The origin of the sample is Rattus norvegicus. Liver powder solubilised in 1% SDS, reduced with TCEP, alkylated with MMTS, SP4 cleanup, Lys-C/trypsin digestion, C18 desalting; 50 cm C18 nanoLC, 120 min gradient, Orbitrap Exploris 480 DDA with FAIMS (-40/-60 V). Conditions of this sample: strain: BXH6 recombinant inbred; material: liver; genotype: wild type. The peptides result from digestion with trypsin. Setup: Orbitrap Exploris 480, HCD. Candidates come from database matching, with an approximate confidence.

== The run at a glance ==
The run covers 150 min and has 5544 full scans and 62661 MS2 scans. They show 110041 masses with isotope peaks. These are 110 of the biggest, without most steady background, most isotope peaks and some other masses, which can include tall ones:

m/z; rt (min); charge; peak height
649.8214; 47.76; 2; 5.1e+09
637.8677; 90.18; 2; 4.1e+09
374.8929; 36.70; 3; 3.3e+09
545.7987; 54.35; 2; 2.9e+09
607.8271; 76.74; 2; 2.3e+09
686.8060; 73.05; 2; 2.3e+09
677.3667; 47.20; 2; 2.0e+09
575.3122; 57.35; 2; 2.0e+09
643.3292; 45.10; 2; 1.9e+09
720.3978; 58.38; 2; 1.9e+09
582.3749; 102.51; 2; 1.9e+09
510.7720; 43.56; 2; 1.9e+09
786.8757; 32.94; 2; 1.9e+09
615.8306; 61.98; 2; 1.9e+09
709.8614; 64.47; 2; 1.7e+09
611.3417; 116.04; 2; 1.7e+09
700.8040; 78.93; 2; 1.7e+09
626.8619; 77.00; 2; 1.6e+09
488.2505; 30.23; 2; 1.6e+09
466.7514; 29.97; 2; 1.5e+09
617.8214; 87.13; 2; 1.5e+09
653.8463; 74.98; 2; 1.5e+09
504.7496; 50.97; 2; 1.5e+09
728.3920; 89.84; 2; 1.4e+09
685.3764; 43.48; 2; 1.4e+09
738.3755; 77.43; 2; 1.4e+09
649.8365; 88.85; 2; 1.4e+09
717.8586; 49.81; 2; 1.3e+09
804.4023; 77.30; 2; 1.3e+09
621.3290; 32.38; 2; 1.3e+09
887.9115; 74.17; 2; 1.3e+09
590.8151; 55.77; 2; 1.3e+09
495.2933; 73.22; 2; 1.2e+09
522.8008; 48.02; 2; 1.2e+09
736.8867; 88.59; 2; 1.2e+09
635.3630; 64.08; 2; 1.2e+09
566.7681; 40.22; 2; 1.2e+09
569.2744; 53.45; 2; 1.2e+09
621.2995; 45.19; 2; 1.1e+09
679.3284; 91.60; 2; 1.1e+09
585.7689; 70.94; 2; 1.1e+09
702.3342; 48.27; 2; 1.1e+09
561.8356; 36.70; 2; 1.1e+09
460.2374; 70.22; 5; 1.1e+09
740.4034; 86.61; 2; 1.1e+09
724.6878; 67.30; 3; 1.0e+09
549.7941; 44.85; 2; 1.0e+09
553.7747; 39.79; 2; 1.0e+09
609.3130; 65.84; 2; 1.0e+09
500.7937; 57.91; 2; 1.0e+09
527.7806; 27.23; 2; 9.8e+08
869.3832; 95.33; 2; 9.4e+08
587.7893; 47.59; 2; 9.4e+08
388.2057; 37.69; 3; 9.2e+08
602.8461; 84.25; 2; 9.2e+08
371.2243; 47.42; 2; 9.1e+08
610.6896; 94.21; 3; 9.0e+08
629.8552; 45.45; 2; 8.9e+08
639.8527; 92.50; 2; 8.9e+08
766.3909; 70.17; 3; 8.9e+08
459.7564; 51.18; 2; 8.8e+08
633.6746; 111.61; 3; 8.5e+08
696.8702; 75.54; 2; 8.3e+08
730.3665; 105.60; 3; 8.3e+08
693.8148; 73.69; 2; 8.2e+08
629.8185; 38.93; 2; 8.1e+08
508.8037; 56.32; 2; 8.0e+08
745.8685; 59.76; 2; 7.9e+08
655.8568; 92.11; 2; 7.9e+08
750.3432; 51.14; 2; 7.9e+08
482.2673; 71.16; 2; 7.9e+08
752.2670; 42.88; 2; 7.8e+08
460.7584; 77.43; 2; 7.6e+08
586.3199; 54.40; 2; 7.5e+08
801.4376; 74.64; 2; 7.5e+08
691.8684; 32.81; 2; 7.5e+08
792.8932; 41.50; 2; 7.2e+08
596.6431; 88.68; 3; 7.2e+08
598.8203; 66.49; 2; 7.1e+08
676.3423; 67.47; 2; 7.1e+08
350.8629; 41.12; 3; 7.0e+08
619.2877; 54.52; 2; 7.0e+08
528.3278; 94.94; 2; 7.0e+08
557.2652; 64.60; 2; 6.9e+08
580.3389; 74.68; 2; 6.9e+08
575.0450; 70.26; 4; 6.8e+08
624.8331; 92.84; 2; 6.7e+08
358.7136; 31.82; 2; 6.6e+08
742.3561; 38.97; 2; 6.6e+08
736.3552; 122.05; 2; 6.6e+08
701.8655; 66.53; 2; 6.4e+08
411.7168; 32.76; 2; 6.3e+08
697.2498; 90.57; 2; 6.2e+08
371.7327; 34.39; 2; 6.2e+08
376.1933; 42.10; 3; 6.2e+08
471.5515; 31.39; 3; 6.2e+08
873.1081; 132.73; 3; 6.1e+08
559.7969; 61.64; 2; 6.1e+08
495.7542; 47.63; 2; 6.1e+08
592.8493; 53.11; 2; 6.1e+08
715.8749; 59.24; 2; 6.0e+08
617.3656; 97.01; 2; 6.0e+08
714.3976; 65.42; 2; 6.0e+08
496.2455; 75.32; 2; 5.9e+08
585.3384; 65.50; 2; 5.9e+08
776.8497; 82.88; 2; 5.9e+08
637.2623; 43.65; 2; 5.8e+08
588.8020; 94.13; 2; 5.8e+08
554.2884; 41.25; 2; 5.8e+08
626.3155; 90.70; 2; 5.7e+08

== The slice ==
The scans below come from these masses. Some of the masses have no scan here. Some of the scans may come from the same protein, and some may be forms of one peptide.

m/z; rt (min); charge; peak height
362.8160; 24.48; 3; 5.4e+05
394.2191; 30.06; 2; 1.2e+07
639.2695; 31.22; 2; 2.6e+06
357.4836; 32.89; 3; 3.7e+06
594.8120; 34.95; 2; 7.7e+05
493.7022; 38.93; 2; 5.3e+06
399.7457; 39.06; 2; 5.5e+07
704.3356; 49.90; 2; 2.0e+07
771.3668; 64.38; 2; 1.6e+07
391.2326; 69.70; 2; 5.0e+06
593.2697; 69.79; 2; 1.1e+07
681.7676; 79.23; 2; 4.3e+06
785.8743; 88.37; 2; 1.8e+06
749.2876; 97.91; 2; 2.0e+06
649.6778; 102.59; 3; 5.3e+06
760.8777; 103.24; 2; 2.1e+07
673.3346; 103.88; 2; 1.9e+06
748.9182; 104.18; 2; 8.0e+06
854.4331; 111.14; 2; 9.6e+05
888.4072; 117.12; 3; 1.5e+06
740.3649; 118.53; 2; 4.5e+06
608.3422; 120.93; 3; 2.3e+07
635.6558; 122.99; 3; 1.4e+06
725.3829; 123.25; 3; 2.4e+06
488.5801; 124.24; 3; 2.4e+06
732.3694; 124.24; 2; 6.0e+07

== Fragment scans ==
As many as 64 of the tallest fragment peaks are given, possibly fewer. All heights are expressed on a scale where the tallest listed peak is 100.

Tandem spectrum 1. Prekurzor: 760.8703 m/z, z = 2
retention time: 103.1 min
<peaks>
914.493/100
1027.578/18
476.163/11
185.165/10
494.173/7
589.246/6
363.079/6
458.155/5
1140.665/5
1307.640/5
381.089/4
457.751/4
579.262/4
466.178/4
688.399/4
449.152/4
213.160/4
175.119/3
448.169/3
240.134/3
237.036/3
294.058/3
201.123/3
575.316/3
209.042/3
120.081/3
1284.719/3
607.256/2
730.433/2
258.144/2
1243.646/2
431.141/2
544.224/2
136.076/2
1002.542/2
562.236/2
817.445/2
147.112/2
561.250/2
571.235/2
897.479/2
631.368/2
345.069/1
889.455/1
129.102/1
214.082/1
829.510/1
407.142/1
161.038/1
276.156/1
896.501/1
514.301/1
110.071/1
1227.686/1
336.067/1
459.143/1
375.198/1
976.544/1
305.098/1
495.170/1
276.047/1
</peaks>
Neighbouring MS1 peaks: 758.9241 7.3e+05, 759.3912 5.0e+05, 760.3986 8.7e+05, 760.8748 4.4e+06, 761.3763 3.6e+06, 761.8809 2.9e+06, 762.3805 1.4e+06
Matched peaks: 914.493: y8, 1027.578: y9, 476.163: b5-H2O, 494.173: b5, 589.246: b6-H2O, 363.079: b4-H2O, 1140.665: y10, 381.089: b4, 457.751: y8^2, 579.262: a6, 466.178: a5, 688.399: y6, 175.119: y1, 240.134: int GSL-H2O, 237.036: b2, 294.058: b3, 201.123: int SL, 575.316: y5, 209.042: a2, 1284.719: y12, 607.256: b6, 258.144: int GSL, 817.445: y7, 407.142: int C[+45.9877]GSL, 1227.686: y11, 375.198: y3, 276.047: b3-H2O
Peptide call: SC[+45.9877]GSLLPELSLAER
Confidence: high
Protein: Leucine-rich PPR motif-containing protein, mitochondrial (Lrpprc, Q5SGE0)

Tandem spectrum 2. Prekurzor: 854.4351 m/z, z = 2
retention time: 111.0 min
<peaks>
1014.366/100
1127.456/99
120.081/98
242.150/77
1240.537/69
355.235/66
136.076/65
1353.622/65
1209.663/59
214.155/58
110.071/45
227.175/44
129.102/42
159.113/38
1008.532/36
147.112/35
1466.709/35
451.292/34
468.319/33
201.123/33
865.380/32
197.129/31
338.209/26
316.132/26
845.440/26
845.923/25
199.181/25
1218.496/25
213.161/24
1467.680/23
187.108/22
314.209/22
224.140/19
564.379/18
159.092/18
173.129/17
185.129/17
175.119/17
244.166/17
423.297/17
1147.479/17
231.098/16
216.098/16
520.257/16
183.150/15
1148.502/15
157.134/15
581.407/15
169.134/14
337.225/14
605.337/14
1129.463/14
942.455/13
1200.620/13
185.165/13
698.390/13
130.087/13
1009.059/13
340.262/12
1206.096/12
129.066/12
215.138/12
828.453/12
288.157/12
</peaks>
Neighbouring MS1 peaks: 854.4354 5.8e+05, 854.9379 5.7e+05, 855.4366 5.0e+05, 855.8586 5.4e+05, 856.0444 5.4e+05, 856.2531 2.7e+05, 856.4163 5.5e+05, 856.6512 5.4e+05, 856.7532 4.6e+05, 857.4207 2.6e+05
Matched peaks: 1014.366: y8, 1127.456: y9, 242.150: b2, 1240.537: y10, 355.235: b3, 1353.622: y11, 214.155: a2, 227.175: int LI, 129.102: y1-H2O, 147.112: y1, 1466.709: y12, 451.292: b4-NH3, 468.319: b4, 865.380: y7, 338.209: b3-NH3, 845.923: precursor-NH3^2, 199.181: int LI-CO, 224.140: b2-H2O, 564.379: b5-NH3, 520.257: y4, 581.407: b5, 337.225: b3-H2O, 130.087: y1-NH3, 340.262: int LIL
Peptide call: QLILLLC[+45.9877]SEENMQK
Confidence: very high
Protein: Leucine-rich PPR motif-containing protein, mitochondrial (Lrpprc, Q5SGE0)

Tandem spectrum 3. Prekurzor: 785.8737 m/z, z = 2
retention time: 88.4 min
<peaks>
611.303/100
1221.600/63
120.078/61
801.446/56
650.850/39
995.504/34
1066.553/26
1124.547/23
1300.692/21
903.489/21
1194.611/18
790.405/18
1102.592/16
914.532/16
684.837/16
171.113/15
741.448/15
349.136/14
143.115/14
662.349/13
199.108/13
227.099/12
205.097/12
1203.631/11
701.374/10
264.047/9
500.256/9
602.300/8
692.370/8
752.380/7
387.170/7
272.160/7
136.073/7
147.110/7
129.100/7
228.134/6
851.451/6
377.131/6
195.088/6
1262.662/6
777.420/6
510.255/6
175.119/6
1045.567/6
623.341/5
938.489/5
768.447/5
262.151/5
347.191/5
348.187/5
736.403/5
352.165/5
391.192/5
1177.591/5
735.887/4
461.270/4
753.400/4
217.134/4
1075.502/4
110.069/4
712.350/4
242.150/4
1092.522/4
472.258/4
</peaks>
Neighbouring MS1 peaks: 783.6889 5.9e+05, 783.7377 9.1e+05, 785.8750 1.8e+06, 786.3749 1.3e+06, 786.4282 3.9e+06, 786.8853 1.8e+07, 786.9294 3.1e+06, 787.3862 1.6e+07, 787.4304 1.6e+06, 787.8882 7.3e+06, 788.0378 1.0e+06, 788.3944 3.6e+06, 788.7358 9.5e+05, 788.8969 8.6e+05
Matched peaks: 1066.553: y9, 903.489: y8, 1194.611: y10, 790.405: y7, 349.136: a4, 662.349: y6, 264.047: b3, 377.131: b4, 175.119: y1, 262.151: y2, 391.192: y3, 1177.591: y10-NH3
Peptide call: C[+45.9877]GGIQYLQSAIESR
Confidence: very high
Protein: Unconventional myosin-VI (Myo6, A0A8I6ACM8)

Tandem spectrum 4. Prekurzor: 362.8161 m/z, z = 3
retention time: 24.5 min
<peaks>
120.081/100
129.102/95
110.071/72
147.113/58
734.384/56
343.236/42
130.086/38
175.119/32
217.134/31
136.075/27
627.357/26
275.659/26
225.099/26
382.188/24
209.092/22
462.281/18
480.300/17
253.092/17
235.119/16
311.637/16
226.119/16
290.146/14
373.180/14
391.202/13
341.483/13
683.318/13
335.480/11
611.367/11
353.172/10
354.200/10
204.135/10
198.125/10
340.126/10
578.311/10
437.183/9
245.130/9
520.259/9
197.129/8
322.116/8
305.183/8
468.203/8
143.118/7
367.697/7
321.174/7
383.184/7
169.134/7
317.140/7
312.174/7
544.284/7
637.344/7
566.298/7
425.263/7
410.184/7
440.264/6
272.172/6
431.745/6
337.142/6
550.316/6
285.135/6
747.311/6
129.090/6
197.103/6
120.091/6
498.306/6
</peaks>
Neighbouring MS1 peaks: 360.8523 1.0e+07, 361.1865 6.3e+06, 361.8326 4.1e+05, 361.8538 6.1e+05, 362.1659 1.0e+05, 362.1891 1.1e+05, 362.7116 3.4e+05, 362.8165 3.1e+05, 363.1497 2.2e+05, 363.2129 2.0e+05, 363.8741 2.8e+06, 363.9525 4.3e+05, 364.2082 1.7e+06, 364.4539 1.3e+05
Matched peaks: 120.081: Imm-F, 110.071: Imm-H, 175.119: y1, 136.075: Imm-Y, 290.146: y2, 373.180: y3-CH4SO, 341.483: precursor-CH4SO^3, 683.318: y5-CH4SO, 340.126: b3, 437.183: y3, 322.116: b3-H2O, 747.311: y5
Peptide call: SDHYFM[+15.9949]DR
Confidence: very high
Protein: Leucine-rich PPR motif-containing protein, mitochondrial (Lrpprc, Q5SGE0)

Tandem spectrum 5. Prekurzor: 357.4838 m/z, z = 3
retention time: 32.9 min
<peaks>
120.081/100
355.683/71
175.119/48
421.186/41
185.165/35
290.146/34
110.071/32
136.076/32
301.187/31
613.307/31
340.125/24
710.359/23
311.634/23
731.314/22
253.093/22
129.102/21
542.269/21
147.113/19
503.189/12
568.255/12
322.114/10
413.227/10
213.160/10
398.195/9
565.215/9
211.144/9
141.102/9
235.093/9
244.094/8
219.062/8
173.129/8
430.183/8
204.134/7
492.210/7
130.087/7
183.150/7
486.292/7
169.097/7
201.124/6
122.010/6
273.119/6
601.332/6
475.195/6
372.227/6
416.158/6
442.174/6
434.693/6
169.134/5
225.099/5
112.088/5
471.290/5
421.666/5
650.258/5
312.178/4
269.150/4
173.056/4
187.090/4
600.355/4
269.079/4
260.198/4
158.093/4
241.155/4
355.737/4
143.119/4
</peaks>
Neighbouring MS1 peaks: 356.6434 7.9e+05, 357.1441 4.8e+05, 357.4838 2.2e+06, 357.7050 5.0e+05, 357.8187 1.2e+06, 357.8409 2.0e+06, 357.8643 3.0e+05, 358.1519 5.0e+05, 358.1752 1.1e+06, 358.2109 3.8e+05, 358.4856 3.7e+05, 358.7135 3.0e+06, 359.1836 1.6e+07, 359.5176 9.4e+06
Relative to scan 4, this peptide measures about 16.00 Da lighter. Shared peaks include that scan's b3, y1 and y2. Moved by the same mass: scan 4's y3 to 421.186, y5 to 731.314.
Matched peaks: 120.081: Imm-F, 175.119: y1, 421.186: y3, 290.146: y2, 110.071: Imm-H, 136.076: Imm-Y, 340.125: b3, 731.314: y5, 253.093: int DH, 503.189: b4, 568.255: y4, 322.114: b3-H2O, 492.210: y7^2, 273.119: y2-NH3, 475.195: a4, 416.158: int DHY, 434.693: y6^2, 225.099: int DH-CO, 112.088: Imm-R-NH3, 650.258: b5, 158.093: y1-NH3
Peptide call: SDHYFMDR
Confidence: very high
Protein: Leucine-rich PPR motif-containing protein, mitochondrial (Lrpprc, Q5SGE0)

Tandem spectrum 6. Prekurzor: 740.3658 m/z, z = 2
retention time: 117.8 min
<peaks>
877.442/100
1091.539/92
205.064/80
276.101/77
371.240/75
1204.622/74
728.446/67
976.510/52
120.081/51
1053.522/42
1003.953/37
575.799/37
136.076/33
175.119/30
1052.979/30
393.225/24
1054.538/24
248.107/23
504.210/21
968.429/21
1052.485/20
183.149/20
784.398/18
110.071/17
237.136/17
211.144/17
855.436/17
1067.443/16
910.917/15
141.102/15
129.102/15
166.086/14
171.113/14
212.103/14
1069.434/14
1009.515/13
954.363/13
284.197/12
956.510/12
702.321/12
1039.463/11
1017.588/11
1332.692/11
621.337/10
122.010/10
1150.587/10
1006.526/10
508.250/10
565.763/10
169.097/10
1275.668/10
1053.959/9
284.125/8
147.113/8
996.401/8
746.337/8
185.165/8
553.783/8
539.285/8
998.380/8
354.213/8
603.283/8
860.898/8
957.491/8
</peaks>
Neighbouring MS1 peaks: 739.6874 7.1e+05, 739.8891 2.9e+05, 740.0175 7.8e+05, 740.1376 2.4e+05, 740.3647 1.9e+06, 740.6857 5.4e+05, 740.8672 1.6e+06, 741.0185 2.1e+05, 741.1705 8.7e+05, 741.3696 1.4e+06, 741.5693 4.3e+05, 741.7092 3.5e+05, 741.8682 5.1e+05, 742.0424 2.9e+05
Matched peaks: 877.442: y7, 1091.539: y9, 205.064: b2, 276.101: b3, 371.240: y3, 1204.622: y10, 728.446: y6, 976.510: y8, 120.081: Imm-F, 175.119: y1, 248.107: a3, 504.210: b5, 183.149: int IP-CO, 211.144: int IP, 212.103: b3-CH4SO, 1332.692: y12, 1275.668: y11, 996.401: b9, 539.285: b6-CH4SO, 354.213: y3-NH3, 603.283: b6
Peptide call: M[+15.9949]GALDVC[+45.9877]PFIPVR
Confidence: very high
Protein: Formimidoyltransferase-cyclodeaminase (Ftcd, O88618)

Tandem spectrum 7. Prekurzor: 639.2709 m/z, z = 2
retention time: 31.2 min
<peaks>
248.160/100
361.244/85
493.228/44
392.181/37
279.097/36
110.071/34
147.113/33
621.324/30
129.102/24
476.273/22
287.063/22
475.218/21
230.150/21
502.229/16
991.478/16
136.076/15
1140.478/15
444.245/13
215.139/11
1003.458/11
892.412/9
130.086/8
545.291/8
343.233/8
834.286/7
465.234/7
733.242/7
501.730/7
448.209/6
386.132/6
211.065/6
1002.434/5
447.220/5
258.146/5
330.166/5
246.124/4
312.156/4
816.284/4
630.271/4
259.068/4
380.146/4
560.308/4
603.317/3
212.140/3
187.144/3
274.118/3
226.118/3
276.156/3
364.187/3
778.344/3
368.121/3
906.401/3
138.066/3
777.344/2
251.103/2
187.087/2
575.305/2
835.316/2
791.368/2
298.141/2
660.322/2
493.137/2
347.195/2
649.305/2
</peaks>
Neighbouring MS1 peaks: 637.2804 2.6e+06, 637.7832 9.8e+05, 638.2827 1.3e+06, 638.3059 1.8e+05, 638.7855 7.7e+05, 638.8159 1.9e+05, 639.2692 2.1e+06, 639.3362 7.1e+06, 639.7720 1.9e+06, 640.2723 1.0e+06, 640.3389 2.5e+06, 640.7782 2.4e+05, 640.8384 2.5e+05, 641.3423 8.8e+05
Matched peaks: 110.071: Imm-H, 147.113: y1, 129.102: y1-H2O, 287.063: b2, 991.478: y9, 1140.478: y10, 444.245: y4, 892.412: y8, 130.086: y1-NH3, 545.291: y5, 834.286: b7, 733.242: b6, 386.132: b3, 258.146: y2-H2O, 330.166: y3-NH3, 816.284: b7-H2O, 630.271: precursor-H2O^2, 259.068: a2, 276.156: y2, 368.121: b3-H2O, 791.368: y7, 298.141: int PAE, 660.322: y6, 347.195: y3
Peptide call: HC[+45.9877]VTMDTPAEK
Confidence: very high
Protein: Leucine-rich PPR motif-containing protein, mitochondrial (Lrpprc, Q5SGE0)

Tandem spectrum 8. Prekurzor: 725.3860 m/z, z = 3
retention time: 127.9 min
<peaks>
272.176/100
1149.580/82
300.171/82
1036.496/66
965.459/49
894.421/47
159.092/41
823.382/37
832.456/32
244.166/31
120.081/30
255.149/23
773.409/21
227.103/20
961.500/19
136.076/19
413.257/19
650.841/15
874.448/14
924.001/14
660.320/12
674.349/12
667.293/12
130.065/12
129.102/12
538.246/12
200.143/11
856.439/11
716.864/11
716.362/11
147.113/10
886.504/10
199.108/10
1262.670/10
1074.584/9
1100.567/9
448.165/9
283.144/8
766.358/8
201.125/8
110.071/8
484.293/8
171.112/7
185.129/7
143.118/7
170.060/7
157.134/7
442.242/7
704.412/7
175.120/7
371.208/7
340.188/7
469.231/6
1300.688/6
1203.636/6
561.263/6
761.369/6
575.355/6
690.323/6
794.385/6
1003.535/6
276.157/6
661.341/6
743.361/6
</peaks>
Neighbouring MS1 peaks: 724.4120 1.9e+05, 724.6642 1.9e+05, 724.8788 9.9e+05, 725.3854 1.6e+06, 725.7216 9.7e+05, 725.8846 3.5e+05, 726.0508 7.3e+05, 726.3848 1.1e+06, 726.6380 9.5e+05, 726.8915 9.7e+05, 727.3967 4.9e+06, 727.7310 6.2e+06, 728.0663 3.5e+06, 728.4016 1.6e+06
Matched peaks: 832.456: y8, 244.166: y2, 120.081: Imm-F, 773.409: b7, 961.500: y9, 650.841: y12^2, 874.448: b8, 660.320: b6, 129.102: y1-H2O, 856.439: b8-H2O, 147.113: y1, 1074.584: y10, 1100.567: b10, 448.165: b4, 171.112: b2, 143.118: a2, 704.412: y6, 340.188: int PEL, 469.231: int PELE, 1300.688: y12, 1203.636: y11, 561.263: b5, 575.355: y5
Peptide call: LGC[+45.9877]QIVLTPELEGAEFALPK
Confidence: high
Protein: Ferredoxin-2, mitochondrial (Fdx2, A6JNN6)
Probably mixed in: WLLAAAGVEFDEK, charge 2, m/z 724.88; its peaks: 276.157: y2, 300.171: b2, 413.257: b3, 484.293: b4, 667.293: y5, 766.358: y6, 823.382: y7, 894.421: y8, 965.459: y9, 1036.496: y10, 1149.580: y11, 1262.670: y12

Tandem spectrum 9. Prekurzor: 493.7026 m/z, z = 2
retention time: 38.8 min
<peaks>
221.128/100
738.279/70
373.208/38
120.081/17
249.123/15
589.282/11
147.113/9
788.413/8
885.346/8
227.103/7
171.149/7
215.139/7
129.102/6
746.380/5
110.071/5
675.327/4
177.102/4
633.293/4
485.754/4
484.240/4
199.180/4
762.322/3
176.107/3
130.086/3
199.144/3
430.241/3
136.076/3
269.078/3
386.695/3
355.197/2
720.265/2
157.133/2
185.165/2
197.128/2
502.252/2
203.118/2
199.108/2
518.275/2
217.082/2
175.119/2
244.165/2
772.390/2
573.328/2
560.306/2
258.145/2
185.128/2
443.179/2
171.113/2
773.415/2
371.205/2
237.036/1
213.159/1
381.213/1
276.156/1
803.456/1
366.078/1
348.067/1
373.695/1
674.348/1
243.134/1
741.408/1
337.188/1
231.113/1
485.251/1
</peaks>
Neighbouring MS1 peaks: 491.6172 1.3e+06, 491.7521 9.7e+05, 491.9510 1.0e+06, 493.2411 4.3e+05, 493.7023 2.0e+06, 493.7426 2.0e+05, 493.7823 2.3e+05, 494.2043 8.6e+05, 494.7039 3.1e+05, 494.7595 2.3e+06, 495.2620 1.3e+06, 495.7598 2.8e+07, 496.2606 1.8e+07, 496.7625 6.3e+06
Matched peaks: 221.128: a2, 738.279: y6, 373.208: y3, 120.081: Imm-F, 249.123: b2, 589.282: y5, 147.113: y1, 885.346: y7, 227.103: int EP, 129.102: y1-H2O, 484.240: y4-H2O, 130.086: y1-NH3, 355.197: y3-H2O, 720.265: y6-H2O, 502.252: y4, 199.108: int EP-CO, 217.082: int SE, 258.145: y2-H2O, 443.179: y7^2, 237.036: int C[+45.9877]S, 276.156: y2, 366.078: int C[+45.9877]SE, 348.067: int C[+45.9877]SE-H2O, 231.113: b2-H2O
Peptide call: TFC[+45.9877]SEPEK
Confidence: very high
Protein: Ceruloplasmin (Cp, P13635)

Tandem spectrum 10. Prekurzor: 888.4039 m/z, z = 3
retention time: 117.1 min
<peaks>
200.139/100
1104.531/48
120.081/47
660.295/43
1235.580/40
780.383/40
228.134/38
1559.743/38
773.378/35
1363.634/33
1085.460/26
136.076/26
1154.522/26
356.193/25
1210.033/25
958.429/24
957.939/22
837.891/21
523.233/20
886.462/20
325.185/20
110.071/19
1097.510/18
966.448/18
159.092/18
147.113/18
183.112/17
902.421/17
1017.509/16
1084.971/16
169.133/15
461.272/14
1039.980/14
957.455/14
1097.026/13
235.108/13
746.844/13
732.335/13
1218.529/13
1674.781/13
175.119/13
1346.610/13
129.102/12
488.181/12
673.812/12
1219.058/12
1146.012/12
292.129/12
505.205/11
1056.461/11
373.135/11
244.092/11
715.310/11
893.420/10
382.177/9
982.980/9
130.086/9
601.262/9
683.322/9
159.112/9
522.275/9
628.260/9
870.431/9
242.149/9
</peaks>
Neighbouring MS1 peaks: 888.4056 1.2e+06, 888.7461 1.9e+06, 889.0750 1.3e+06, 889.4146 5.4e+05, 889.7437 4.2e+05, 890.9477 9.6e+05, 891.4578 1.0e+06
Matched peaks: 200.139: a2, 1104.531: y9, 120.081: Imm-F, 660.295: y5, 1235.580: y10, 780.383: y13^2, 228.134: b2, 1559.743: y13, 773.378: y6, 1363.634: y11, 1154.522: y19^2, 356.193: b3, 1210.033: y20-NH3^2, 957.939: y16-NH3^2, 837.891: y14^2, 523.233: y4, 886.462: y7, 325.185: int PVQ, 110.071: Imm-H, 966.448: y16^2, 147.113: y1, 902.421: y15^2, 1017.509: y8, 1039.980: y17^2, 957.455: y16-H2O^2, 732.335: b6, 1218.529: y20^2, 1674.781: y14, 1346.610: y11-NH3, 129.102: y1-H2O, 673.812: y11-NH3^2, 1146.012: y19-NH3^2, 505.205: int QDNF, 373.135: int QED, 244.092: int QD, 715.310: b6-NH3, 893.420: y15-H2O^2, 130.086: y1-NH3, 242.149: int LQ
Peptide call: NLQDNFQEDPVQMSMIIHNC[+45.9877]LK
Confidence: high
Protein: Signal transducer and activator of transcription 1 (Stat1, A0A0G2JX93)

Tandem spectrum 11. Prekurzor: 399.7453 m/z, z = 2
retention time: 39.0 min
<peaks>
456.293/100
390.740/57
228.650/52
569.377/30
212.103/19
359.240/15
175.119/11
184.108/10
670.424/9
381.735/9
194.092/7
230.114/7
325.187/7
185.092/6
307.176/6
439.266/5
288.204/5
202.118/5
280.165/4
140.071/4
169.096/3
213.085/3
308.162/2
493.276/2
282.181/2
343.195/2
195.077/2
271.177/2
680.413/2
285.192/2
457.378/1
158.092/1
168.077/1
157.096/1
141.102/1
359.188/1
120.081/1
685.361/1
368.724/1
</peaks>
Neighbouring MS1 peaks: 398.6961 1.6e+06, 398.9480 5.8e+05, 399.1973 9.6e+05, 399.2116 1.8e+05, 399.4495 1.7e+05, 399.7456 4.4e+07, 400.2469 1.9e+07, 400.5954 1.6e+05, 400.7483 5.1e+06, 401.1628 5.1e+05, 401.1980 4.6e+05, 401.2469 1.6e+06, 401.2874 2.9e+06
Matched peaks: 456.293: y4, 390.740: precursor-H2O^2, 228.650: y4^2, 569.377: y5, 212.103: b2-H2O, 359.240: y3, 175.119: y1, 670.424: y6, 230.114: b2, 325.187: b3-H2O, 439.266: y4-NH3, 288.204: y2, 202.118: a2, 169.096: int PA, 213.085: b2-NH3, 493.276: b5-H2O, 282.181: int LPA, 343.195: b3, 271.177: y2-NH3, 285.192: y5^2, 158.092: y1-NH3, 141.102: int PA-CO
Peptide call: QTLPAIR
Confidence: very high
Protein: Formimidoyltransferase-cyclodeaminase (Ftcd, O88618)

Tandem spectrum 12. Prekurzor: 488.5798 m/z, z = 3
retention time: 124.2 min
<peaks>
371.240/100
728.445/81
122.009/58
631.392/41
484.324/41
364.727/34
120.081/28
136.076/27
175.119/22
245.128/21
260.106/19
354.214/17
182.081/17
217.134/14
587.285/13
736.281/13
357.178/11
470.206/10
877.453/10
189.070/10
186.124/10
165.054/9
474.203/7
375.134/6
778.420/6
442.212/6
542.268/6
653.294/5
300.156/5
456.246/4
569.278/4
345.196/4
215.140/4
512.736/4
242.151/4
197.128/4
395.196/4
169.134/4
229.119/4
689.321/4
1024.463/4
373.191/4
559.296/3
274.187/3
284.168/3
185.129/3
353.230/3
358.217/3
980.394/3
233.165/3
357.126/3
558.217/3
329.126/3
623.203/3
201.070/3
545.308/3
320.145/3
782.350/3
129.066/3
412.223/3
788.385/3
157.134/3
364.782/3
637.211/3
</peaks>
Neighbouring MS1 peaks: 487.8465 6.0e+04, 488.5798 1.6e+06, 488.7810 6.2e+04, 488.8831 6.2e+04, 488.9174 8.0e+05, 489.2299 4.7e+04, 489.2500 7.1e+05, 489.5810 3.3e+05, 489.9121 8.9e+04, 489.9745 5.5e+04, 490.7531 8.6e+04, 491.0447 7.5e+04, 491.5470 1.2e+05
Against scan 6, the neutral mass is about 16.00 Da lighter. Recurring here: scan 6's y1, y3 and y6. Moved by the same mass: scan 6's b2 to 189.070, b3 to 260.106, b6 to 587.285.
Matched peaks: 371.240: y3, 728.445: y6, 631.392: y5, 484.324: y4, 364.727: y6^2, 120.081: Imm-F, 175.119: y1, 245.128: int PF, 260.106: b3, 354.214: y3-NH3, 217.134: int PF-CO, 587.285: b6, 736.281: b7, 357.178: int GALD, 470.206: b5-H2O, 189.070: b2, 186.124: y3^2, 300.156: int ALD, 569.278: b6-H2O, 345.196: a4, 242.151: int GAL, 197.128: int PV, 169.134: int PV-CO, 229.119: int LD, 373.191: b4, 274.187: y2, 185.129: int AL, 353.230: y3-H2O, 129.066: int GA, 157.134: int AL-CO
Peptide call: MGALDVC[+45.9877]PFIPVR
Confidence: very high
Protein: Formimidoyltransferase-cyclodeaminase (Ftcd, O88618)

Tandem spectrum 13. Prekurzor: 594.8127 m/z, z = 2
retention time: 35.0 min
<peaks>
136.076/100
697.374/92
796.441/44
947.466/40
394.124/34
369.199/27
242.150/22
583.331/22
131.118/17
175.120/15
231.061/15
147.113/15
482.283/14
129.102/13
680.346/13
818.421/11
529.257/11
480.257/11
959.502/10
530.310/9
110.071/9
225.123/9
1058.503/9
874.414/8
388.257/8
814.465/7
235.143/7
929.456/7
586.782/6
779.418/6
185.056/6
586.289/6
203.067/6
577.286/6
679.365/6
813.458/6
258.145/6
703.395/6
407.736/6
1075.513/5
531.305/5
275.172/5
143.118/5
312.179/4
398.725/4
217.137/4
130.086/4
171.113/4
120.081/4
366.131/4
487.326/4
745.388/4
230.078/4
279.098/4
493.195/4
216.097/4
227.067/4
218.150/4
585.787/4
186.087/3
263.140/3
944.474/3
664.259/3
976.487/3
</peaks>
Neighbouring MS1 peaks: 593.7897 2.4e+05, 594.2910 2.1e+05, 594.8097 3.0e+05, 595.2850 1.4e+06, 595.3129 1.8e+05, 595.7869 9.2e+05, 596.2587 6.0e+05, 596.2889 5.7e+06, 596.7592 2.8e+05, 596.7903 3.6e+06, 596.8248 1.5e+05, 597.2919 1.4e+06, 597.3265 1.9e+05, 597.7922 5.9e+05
Matched peaks: 947.466: y8, 242.150: b2, 147.113: y1, 129.102: y1-H2O, 818.421: y7, 529.257: y9-H2O^2, 225.123: b2-NH3, 1058.503: y9-NH3, 388.257: y3, 929.456: y8-H2O, 586.289: precursor-NH3^2, 258.145: y2-NH3, 703.395: y6, 1075.513: y9, 275.172: y2, 130.086: y1-NH3, 487.326: y4
Peptide call: LQEDSEVLQK
Confidence: very high
Protein: Queuine tRNA-ribosyltransferase accessory subunit 2 (Qtrt2, A0A1W2Q6P4)

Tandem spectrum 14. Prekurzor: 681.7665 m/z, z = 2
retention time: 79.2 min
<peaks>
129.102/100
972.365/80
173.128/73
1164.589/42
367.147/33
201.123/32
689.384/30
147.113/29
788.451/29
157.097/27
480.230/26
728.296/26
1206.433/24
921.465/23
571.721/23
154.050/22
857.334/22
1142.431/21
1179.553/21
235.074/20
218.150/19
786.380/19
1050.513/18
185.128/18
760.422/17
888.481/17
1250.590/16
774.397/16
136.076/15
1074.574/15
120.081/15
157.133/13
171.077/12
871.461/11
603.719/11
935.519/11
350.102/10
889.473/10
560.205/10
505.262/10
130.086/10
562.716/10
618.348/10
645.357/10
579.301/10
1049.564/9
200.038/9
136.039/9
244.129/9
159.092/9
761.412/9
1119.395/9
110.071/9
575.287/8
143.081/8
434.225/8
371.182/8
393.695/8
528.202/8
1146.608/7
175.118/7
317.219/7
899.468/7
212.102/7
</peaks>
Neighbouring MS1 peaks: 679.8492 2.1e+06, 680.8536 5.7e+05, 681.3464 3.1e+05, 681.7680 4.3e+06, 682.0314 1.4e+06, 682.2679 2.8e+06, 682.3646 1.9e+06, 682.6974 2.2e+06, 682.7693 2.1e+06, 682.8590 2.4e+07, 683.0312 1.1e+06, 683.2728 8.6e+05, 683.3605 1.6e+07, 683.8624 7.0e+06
Matched peaks: 129.102: a2, 972.365: y8, 367.147: y3, 201.123: y2-NH3, 147.113: y1, 157.097: b2, 480.230: y4, 728.296: y6, 1206.433: y10, 571.721: y10-CH4SO^2, 857.334: y7, 1142.431: y10-CH4SO, 218.150: y2, 603.719: y10^2, 350.102: int SM[+15.9949]D, 560.205: y9^2, 130.086: y1-NH3, 579.301: y5, 244.129: b3, 1119.395: y9, 528.202: y9-CH4SO^2
Peptide call: GVSM[+15.9949]DEC[+45.9877]VLC[+45.9877]AK
Confidence: very high
Protein: Formimidoyltransferase-cyclodeaminase (Ftcd, O88618)

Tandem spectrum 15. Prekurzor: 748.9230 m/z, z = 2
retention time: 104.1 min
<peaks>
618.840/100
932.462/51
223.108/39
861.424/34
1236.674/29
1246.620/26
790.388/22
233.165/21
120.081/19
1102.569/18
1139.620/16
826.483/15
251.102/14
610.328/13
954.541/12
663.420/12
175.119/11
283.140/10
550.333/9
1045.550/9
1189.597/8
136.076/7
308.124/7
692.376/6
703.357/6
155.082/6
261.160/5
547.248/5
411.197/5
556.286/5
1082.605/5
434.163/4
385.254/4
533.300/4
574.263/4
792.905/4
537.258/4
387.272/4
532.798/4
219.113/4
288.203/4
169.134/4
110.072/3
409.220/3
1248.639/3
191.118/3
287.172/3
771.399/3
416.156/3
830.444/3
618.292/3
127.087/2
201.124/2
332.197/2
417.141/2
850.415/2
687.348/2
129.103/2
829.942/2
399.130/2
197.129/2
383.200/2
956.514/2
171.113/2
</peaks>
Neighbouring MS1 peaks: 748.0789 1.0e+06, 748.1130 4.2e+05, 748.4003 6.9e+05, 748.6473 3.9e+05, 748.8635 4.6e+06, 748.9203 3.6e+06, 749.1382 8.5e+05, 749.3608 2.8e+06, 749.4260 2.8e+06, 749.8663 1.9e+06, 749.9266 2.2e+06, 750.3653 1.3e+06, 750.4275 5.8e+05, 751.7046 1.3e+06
Matched peaks: 618.840: y10^2, 1236.674: y10, 233.165: a2, 120.081: Imm-F, 1139.620: y9, 826.483: y6, 610.328: y10-NH3^2, 954.541: y7, 663.420: y5, 175.119: y1, 283.140: int PGQ, 550.333: y4, 136.076: Imm-Y, 692.376: y11^2, 155.082: int PG, 261.160: b2, 411.197: int PGQQ, 1082.605: y8, 574.263: int PGQQY, 387.272: y3, 288.203: y2, 127.087: int PG-CO, 687.348: int PGQQYL
Peptide call: LFPGQQYLYVLR
Confidence: very high
Protein: Ceruloplasmin (Cp, P13635)

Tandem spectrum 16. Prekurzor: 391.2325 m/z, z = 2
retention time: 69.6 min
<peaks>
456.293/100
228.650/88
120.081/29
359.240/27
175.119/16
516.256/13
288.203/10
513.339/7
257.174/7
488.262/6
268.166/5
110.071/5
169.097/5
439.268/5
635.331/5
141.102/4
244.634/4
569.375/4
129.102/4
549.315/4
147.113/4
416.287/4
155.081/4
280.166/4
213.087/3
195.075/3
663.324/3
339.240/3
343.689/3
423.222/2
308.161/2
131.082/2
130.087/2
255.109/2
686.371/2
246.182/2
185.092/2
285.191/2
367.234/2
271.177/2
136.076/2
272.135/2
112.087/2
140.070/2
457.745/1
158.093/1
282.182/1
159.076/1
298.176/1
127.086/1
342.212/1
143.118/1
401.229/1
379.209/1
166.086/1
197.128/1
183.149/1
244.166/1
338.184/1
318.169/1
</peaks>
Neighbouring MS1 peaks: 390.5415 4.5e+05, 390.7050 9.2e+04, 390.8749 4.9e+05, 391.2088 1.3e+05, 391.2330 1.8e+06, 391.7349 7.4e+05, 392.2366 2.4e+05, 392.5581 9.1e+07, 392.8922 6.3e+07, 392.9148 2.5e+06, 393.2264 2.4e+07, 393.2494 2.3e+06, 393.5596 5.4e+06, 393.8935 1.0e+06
Against scan 11, the neutral mass is about 17.03 Da lighter. Recurring here: that scan's y1, y2, y3, y4, y4^2, y5 and y5^2. Shifted by that mass: scan 11's b2 to 213.087.
Matched peaks: 456.293: y4, 228.650: y4^2, 359.240: y3, 175.119: y1, 288.203: y2, 169.097: int PA, 439.268: y4-NH3, 141.102: int PA-CO, 569.375: y5, 213.087: b2, 195.075: b2-H2O, 423.222: b4, 308.161: b3-H2O, 185.092: a2, 285.191: y5^2, 271.177: y2-NH3, 112.087: Imm-R-NH3, 158.093: y1-NH3, 282.182: int LPA, 298.176: a3, 342.212: y3-NH3
Peptide call: [-17.0265]-QTLPAIR
Confidence: high
Protein: Formimidoyltransferase-cyclodeaminase (Ftcd, O88618)

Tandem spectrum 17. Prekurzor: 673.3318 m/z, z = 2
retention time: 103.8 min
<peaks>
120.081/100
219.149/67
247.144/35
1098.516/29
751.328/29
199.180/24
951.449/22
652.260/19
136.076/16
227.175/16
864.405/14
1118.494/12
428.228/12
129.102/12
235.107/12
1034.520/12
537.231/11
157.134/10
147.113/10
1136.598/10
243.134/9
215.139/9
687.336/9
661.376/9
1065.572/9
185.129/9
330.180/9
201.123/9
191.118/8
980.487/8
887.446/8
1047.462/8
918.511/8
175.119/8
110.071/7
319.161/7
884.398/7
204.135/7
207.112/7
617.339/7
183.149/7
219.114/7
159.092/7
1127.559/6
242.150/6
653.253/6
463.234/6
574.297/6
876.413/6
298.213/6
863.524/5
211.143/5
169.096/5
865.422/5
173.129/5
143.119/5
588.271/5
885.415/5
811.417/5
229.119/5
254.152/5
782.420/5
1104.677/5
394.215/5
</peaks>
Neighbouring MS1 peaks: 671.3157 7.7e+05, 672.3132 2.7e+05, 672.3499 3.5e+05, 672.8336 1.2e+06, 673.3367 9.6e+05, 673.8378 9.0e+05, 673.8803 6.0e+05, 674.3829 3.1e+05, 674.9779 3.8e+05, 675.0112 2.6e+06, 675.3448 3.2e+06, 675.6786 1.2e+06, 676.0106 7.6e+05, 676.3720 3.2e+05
Matched peaks: 120.081: Imm-F, 129.102: y1-H2O, 147.113: y1, 191.118: a2, 980.487: y9, 219.114: b2, 1127.559: y10
Peptide call: FAFSNALC[+45.9877]LSVK
Confidence: high
Protein: Required for meiotic nuclear division 1 homolog (Rmnd1, E9PU34)

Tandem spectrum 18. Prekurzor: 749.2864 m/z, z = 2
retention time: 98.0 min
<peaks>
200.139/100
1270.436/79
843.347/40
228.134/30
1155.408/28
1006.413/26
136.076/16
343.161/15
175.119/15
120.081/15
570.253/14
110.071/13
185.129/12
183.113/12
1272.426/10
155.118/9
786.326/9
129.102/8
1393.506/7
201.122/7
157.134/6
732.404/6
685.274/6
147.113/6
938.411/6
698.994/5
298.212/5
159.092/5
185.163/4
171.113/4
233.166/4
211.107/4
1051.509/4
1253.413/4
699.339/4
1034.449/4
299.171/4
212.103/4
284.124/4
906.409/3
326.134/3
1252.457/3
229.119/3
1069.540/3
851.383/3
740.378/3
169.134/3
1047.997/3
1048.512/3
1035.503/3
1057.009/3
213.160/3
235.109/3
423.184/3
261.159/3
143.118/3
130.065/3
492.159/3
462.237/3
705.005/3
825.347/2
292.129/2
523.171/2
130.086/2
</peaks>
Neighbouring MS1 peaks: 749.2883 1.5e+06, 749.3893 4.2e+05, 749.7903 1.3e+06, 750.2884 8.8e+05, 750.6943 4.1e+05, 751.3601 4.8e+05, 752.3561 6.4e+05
Matched peaks: 200.139: a2, 1270.436: y10, 843.347: y7, 228.134: b2, 1155.408: y9, 1006.413: y8, 136.076: Imm-Y, 343.161: b3, 175.119: y1, 120.081: Imm-F, 570.253: y4, 786.326: y6, 201.122: int ID-CO, 685.274: y5, 211.107: b2-NH3, 1253.413: y10-NH3, 326.134: b3-NH3, 229.119: int ID, 423.184: y3, 492.159: b4
Peptide call: NIDC[+45.9877]YGTDFC[+45.9877]VR
Confidence: very high
Protein: Leukocyte receptor cluster member 4 (Mboat7, B5DFK0)

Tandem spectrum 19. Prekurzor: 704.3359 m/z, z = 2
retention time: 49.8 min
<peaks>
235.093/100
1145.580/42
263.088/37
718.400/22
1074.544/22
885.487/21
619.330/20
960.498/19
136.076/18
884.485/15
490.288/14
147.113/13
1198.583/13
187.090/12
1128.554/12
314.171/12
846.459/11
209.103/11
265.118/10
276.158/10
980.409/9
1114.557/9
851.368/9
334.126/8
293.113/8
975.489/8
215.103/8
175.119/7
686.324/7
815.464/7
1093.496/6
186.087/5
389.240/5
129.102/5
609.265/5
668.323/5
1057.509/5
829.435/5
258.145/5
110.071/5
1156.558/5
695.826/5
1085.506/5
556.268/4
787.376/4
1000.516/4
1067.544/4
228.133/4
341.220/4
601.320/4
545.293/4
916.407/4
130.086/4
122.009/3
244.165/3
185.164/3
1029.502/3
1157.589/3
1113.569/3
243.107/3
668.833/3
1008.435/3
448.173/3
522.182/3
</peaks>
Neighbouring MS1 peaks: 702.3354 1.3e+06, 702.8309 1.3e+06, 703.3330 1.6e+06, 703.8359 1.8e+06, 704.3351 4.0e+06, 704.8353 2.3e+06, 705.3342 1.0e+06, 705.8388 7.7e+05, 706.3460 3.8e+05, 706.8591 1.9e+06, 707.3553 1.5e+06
Matched peaks: 235.093: a2, 1145.580: y10, 263.088: b2, 718.400: y6, 1074.544: y9, 619.330: y5, 960.498: y8, 490.288: y4, 147.113: y1, 1128.554: y10-NH3, 846.459: y7, 276.158: y2, 334.126: b3, 186.087: int AN, 389.240: y3, 129.102: y1-H2O, 1057.509: y9-NH3, 829.435: y7-NH3, 258.145: y2-H2O, 695.826: precursor-NH3^2, 228.133: int QV, 601.320: y5-H2O, 130.086: y1-NH3, 122.009: a1, 243.107: int NQ, 448.173: b4
Peptide call: C[+45.9877]IANNQVETLEK
Confidence: very high
Protein: Leucine-rich PPR motif-containing protein, mitochondrial (Lrpprc, Q5SGE0)

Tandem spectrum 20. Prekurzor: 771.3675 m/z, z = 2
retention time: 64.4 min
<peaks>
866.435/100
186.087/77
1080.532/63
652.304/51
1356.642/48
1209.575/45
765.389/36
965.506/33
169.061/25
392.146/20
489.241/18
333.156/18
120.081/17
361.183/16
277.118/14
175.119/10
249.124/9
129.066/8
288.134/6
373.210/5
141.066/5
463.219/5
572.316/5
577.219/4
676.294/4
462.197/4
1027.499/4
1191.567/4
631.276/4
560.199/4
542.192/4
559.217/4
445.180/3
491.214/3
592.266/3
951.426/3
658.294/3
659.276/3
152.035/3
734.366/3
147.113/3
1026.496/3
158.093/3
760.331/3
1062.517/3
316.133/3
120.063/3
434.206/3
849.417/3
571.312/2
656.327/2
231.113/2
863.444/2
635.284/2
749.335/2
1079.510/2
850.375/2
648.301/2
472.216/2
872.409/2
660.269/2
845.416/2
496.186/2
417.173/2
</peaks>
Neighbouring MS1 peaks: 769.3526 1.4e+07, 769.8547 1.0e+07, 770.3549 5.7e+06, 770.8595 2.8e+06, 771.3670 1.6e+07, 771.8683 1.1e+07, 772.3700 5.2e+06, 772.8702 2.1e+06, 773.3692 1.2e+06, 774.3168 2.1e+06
Matched peaks: 866.435: y7, 186.087: b2, 1080.532: y9, 652.304: y5, 1356.642: y11, 1209.575: y10, 765.389: y6, 965.506: y8, 169.061: b2-NH3, 392.146: int FED, 489.241: y4, 333.156: b3, 120.081: Imm-F, 361.183: y3, 277.118: int FE, 175.119: y1, 249.124: int FE-CO, 676.294: b6, 462.197: b4, 1191.567: y10-H2O, 560.199: b5-NH3, 559.217: b5-H2O, 491.214: int FEDV, 158.093: a2, 1062.517: y9-H2O, 316.133: b3-NH3, 434.206: a4, 849.417: y7-NH3, 635.284: y5-NH3, 648.301: a6, 472.216: y4-NH3, 872.409: b8-H2O
Peptide call: GQFEDVTLYQGER
Confidence: very high
Protein: Ceruloplasmin (Cp, P13635)

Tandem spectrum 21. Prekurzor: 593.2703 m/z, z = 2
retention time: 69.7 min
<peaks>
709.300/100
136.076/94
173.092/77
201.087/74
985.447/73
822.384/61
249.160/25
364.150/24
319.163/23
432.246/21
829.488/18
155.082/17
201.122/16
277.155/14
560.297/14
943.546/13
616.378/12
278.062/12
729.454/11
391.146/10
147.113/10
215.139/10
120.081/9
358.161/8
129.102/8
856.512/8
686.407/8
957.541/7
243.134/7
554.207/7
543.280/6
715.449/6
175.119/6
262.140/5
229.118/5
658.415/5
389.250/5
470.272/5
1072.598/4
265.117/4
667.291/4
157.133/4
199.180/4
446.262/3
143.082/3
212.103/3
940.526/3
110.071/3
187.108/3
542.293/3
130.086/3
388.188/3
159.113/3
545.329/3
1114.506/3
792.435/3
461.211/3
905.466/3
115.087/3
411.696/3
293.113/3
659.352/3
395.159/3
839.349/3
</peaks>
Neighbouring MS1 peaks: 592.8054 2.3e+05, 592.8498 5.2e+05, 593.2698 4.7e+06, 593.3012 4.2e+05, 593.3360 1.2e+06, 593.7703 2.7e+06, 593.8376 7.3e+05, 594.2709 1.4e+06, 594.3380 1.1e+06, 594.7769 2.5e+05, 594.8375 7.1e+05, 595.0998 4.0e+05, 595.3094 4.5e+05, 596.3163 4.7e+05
Matched peaks: 709.300: y6, 136.076: Imm-Y, 173.092: a2, 201.087: b2, 985.447: y8, 822.384: y7, 249.160: int YL-CO, 364.150: b3, 319.163: y3, 432.246: y4, 277.155: int YL, 278.062: int C[+45.9877]Q, 391.146: int LC[+45.9877]Q, 147.113: y1, 129.102: y1-H2O, 554.207: int YLC[+45.9877]Q, 543.280: y5-NH3, 262.140: y2, 265.117: int EY-CO, 542.293: y5-H2O, 130.086: y1-NH3, 411.696: y7^2, 293.113: int EY
Peptide call: AEYLC[+45.9877]QIGDK
Confidence: very high
Protein: 26S proteasome non-ATPase regulatory subunit 6 (Psmd6, Q6PCT9)

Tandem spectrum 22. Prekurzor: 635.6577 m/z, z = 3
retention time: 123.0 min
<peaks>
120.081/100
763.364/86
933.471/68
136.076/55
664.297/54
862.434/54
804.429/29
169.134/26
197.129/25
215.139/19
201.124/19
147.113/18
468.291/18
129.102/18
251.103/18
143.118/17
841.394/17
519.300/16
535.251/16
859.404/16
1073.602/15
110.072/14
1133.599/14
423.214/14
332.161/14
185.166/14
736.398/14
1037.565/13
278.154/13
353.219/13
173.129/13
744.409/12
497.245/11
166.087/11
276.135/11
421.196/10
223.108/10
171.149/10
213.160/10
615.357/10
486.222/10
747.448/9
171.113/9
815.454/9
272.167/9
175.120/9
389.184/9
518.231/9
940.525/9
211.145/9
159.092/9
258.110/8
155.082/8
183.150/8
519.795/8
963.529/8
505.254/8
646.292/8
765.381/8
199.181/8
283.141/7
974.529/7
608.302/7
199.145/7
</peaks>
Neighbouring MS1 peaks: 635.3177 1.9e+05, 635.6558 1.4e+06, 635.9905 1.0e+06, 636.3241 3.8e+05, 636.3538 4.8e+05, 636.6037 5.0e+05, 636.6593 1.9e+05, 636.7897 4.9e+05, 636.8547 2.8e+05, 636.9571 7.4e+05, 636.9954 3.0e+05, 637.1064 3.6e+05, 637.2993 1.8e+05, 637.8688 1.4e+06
Matched peaks: 120.081: Imm-F, 763.364: y6, 933.471: y8, 136.076: Imm-Y, 664.297: y5, 862.434: y7, 201.124: int SL, 147.113: y1, 129.102: y1-H2O, 251.103: b2, 143.118: int AV-CO, 841.394: b7-H2O, 535.251: y4, 859.404: b7, 1133.599: y10, 332.161: b3-H2O, 278.154: y2, 173.129: int SL-CO, 497.245: b4, 276.135: int FQ, 223.108: a2, 171.149: int VV-CO, 486.222: int VEQE, 171.113: int AV, 389.184: y3-H2O, 518.231: y4-NH3, 258.110: int EQ, 646.292: y5-H2O, 199.145: int VV
Peptide call: YSVFFQSLAVVEQEMK
Confidence: very high
Protein: 26S proteasome non-ATPase regulatory subunit 6 (Psmd6, Q6PCT9)

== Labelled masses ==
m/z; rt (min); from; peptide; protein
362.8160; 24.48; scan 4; SDHYFM[+15.9949]DR; Lrpprc
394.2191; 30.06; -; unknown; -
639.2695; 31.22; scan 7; HC[+45.9877]VTMDTPAEK; Lrpprc
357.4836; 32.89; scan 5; SDHYFMDR; Lrpprc
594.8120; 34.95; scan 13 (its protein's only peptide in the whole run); LQEDSEVLQK; Qtrt2 (rests on one peptide)
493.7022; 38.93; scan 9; TFC[+45.9877]SEPEK; Cp
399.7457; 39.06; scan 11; QTLPAIR; Ftcd
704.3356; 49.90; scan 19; C[+45.9877]IANNQVETLEK; Lrpprc
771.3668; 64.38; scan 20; GQFEDVTLYQGER; Cp
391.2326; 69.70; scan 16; [-17.0265]-QTLPAIR; Ftcd
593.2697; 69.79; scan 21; AEYLC[+45.9877]QIGDK; Psmd6
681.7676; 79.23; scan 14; GVSM[+15.9949]DEC[+45.9877]VLC[+45.9877]AK; Ftcd
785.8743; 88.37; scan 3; C[+45.9877]GGIQYLQSAIESR; Myo6
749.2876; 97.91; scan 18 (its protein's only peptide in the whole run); NIDC[+45.9877]YGTDFC[+45.9877]VR; Mboat7 (rests on one peptide)
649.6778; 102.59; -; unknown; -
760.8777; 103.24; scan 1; SC[+45.9877]GSLLPELSLAER; Lrpprc
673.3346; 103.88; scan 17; FAFSNALC[+45.9877]LSVK; Rmnd1
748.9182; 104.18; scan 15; LFPGQQYLYVLR; Cp
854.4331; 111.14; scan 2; QLILLLC[+45.9877]SEENMQK; Lrpprc
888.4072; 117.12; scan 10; NLQDNFQEDPVQMSMIIHNC[+45.9877]LK; Stat1
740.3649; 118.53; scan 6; M[+15.9949]GALDVC[+45.9877]PFIPVR; Ftcd
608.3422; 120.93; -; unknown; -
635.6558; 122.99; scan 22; YSVFFQSLAVVEQEMK; Psmd6
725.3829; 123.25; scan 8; LGC[+45.9877]QIVLTPELEGAEFALPK; Fdx2
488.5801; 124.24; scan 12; MGALDVC[+45.9877]PFIPVR; Ftcd
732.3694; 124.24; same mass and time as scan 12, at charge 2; MGALDVC[+45.9877]PFIPVR; Ftcd

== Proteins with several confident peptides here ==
- Scans 1, 2, 4, 5, 7 and 19: 5 peptides of Leucine-rich PPR motif-containing protein, mitochondrial (Lrpprc, Q5SGE0). These scans cover residues 128-141, 295-302, 378-388, 683-696 and 929-940 of its 1392 residues.
- Scans 6, 11, 12, 14 and 16: 3 peptides of Formimidoyltransferase-cyclodeaminase (Ftcd, O88618). These scans cover residues 85-109 and 136-142 of its 541 residues.
- Scans 9, 15 and 20: 3 peptides of Ceruloplasmin (Cp, P13635). These scans cover residues 149-160, 237-244 and 714-726 of its 1059 residues.
- Scans 21 and 22: 2 peptides of 26S proteasome non-ATPase regulatory subunit 6 (Psmd6, Q6PCT9). These scans cover residues 108-117 and 268-283 of its 389 residues.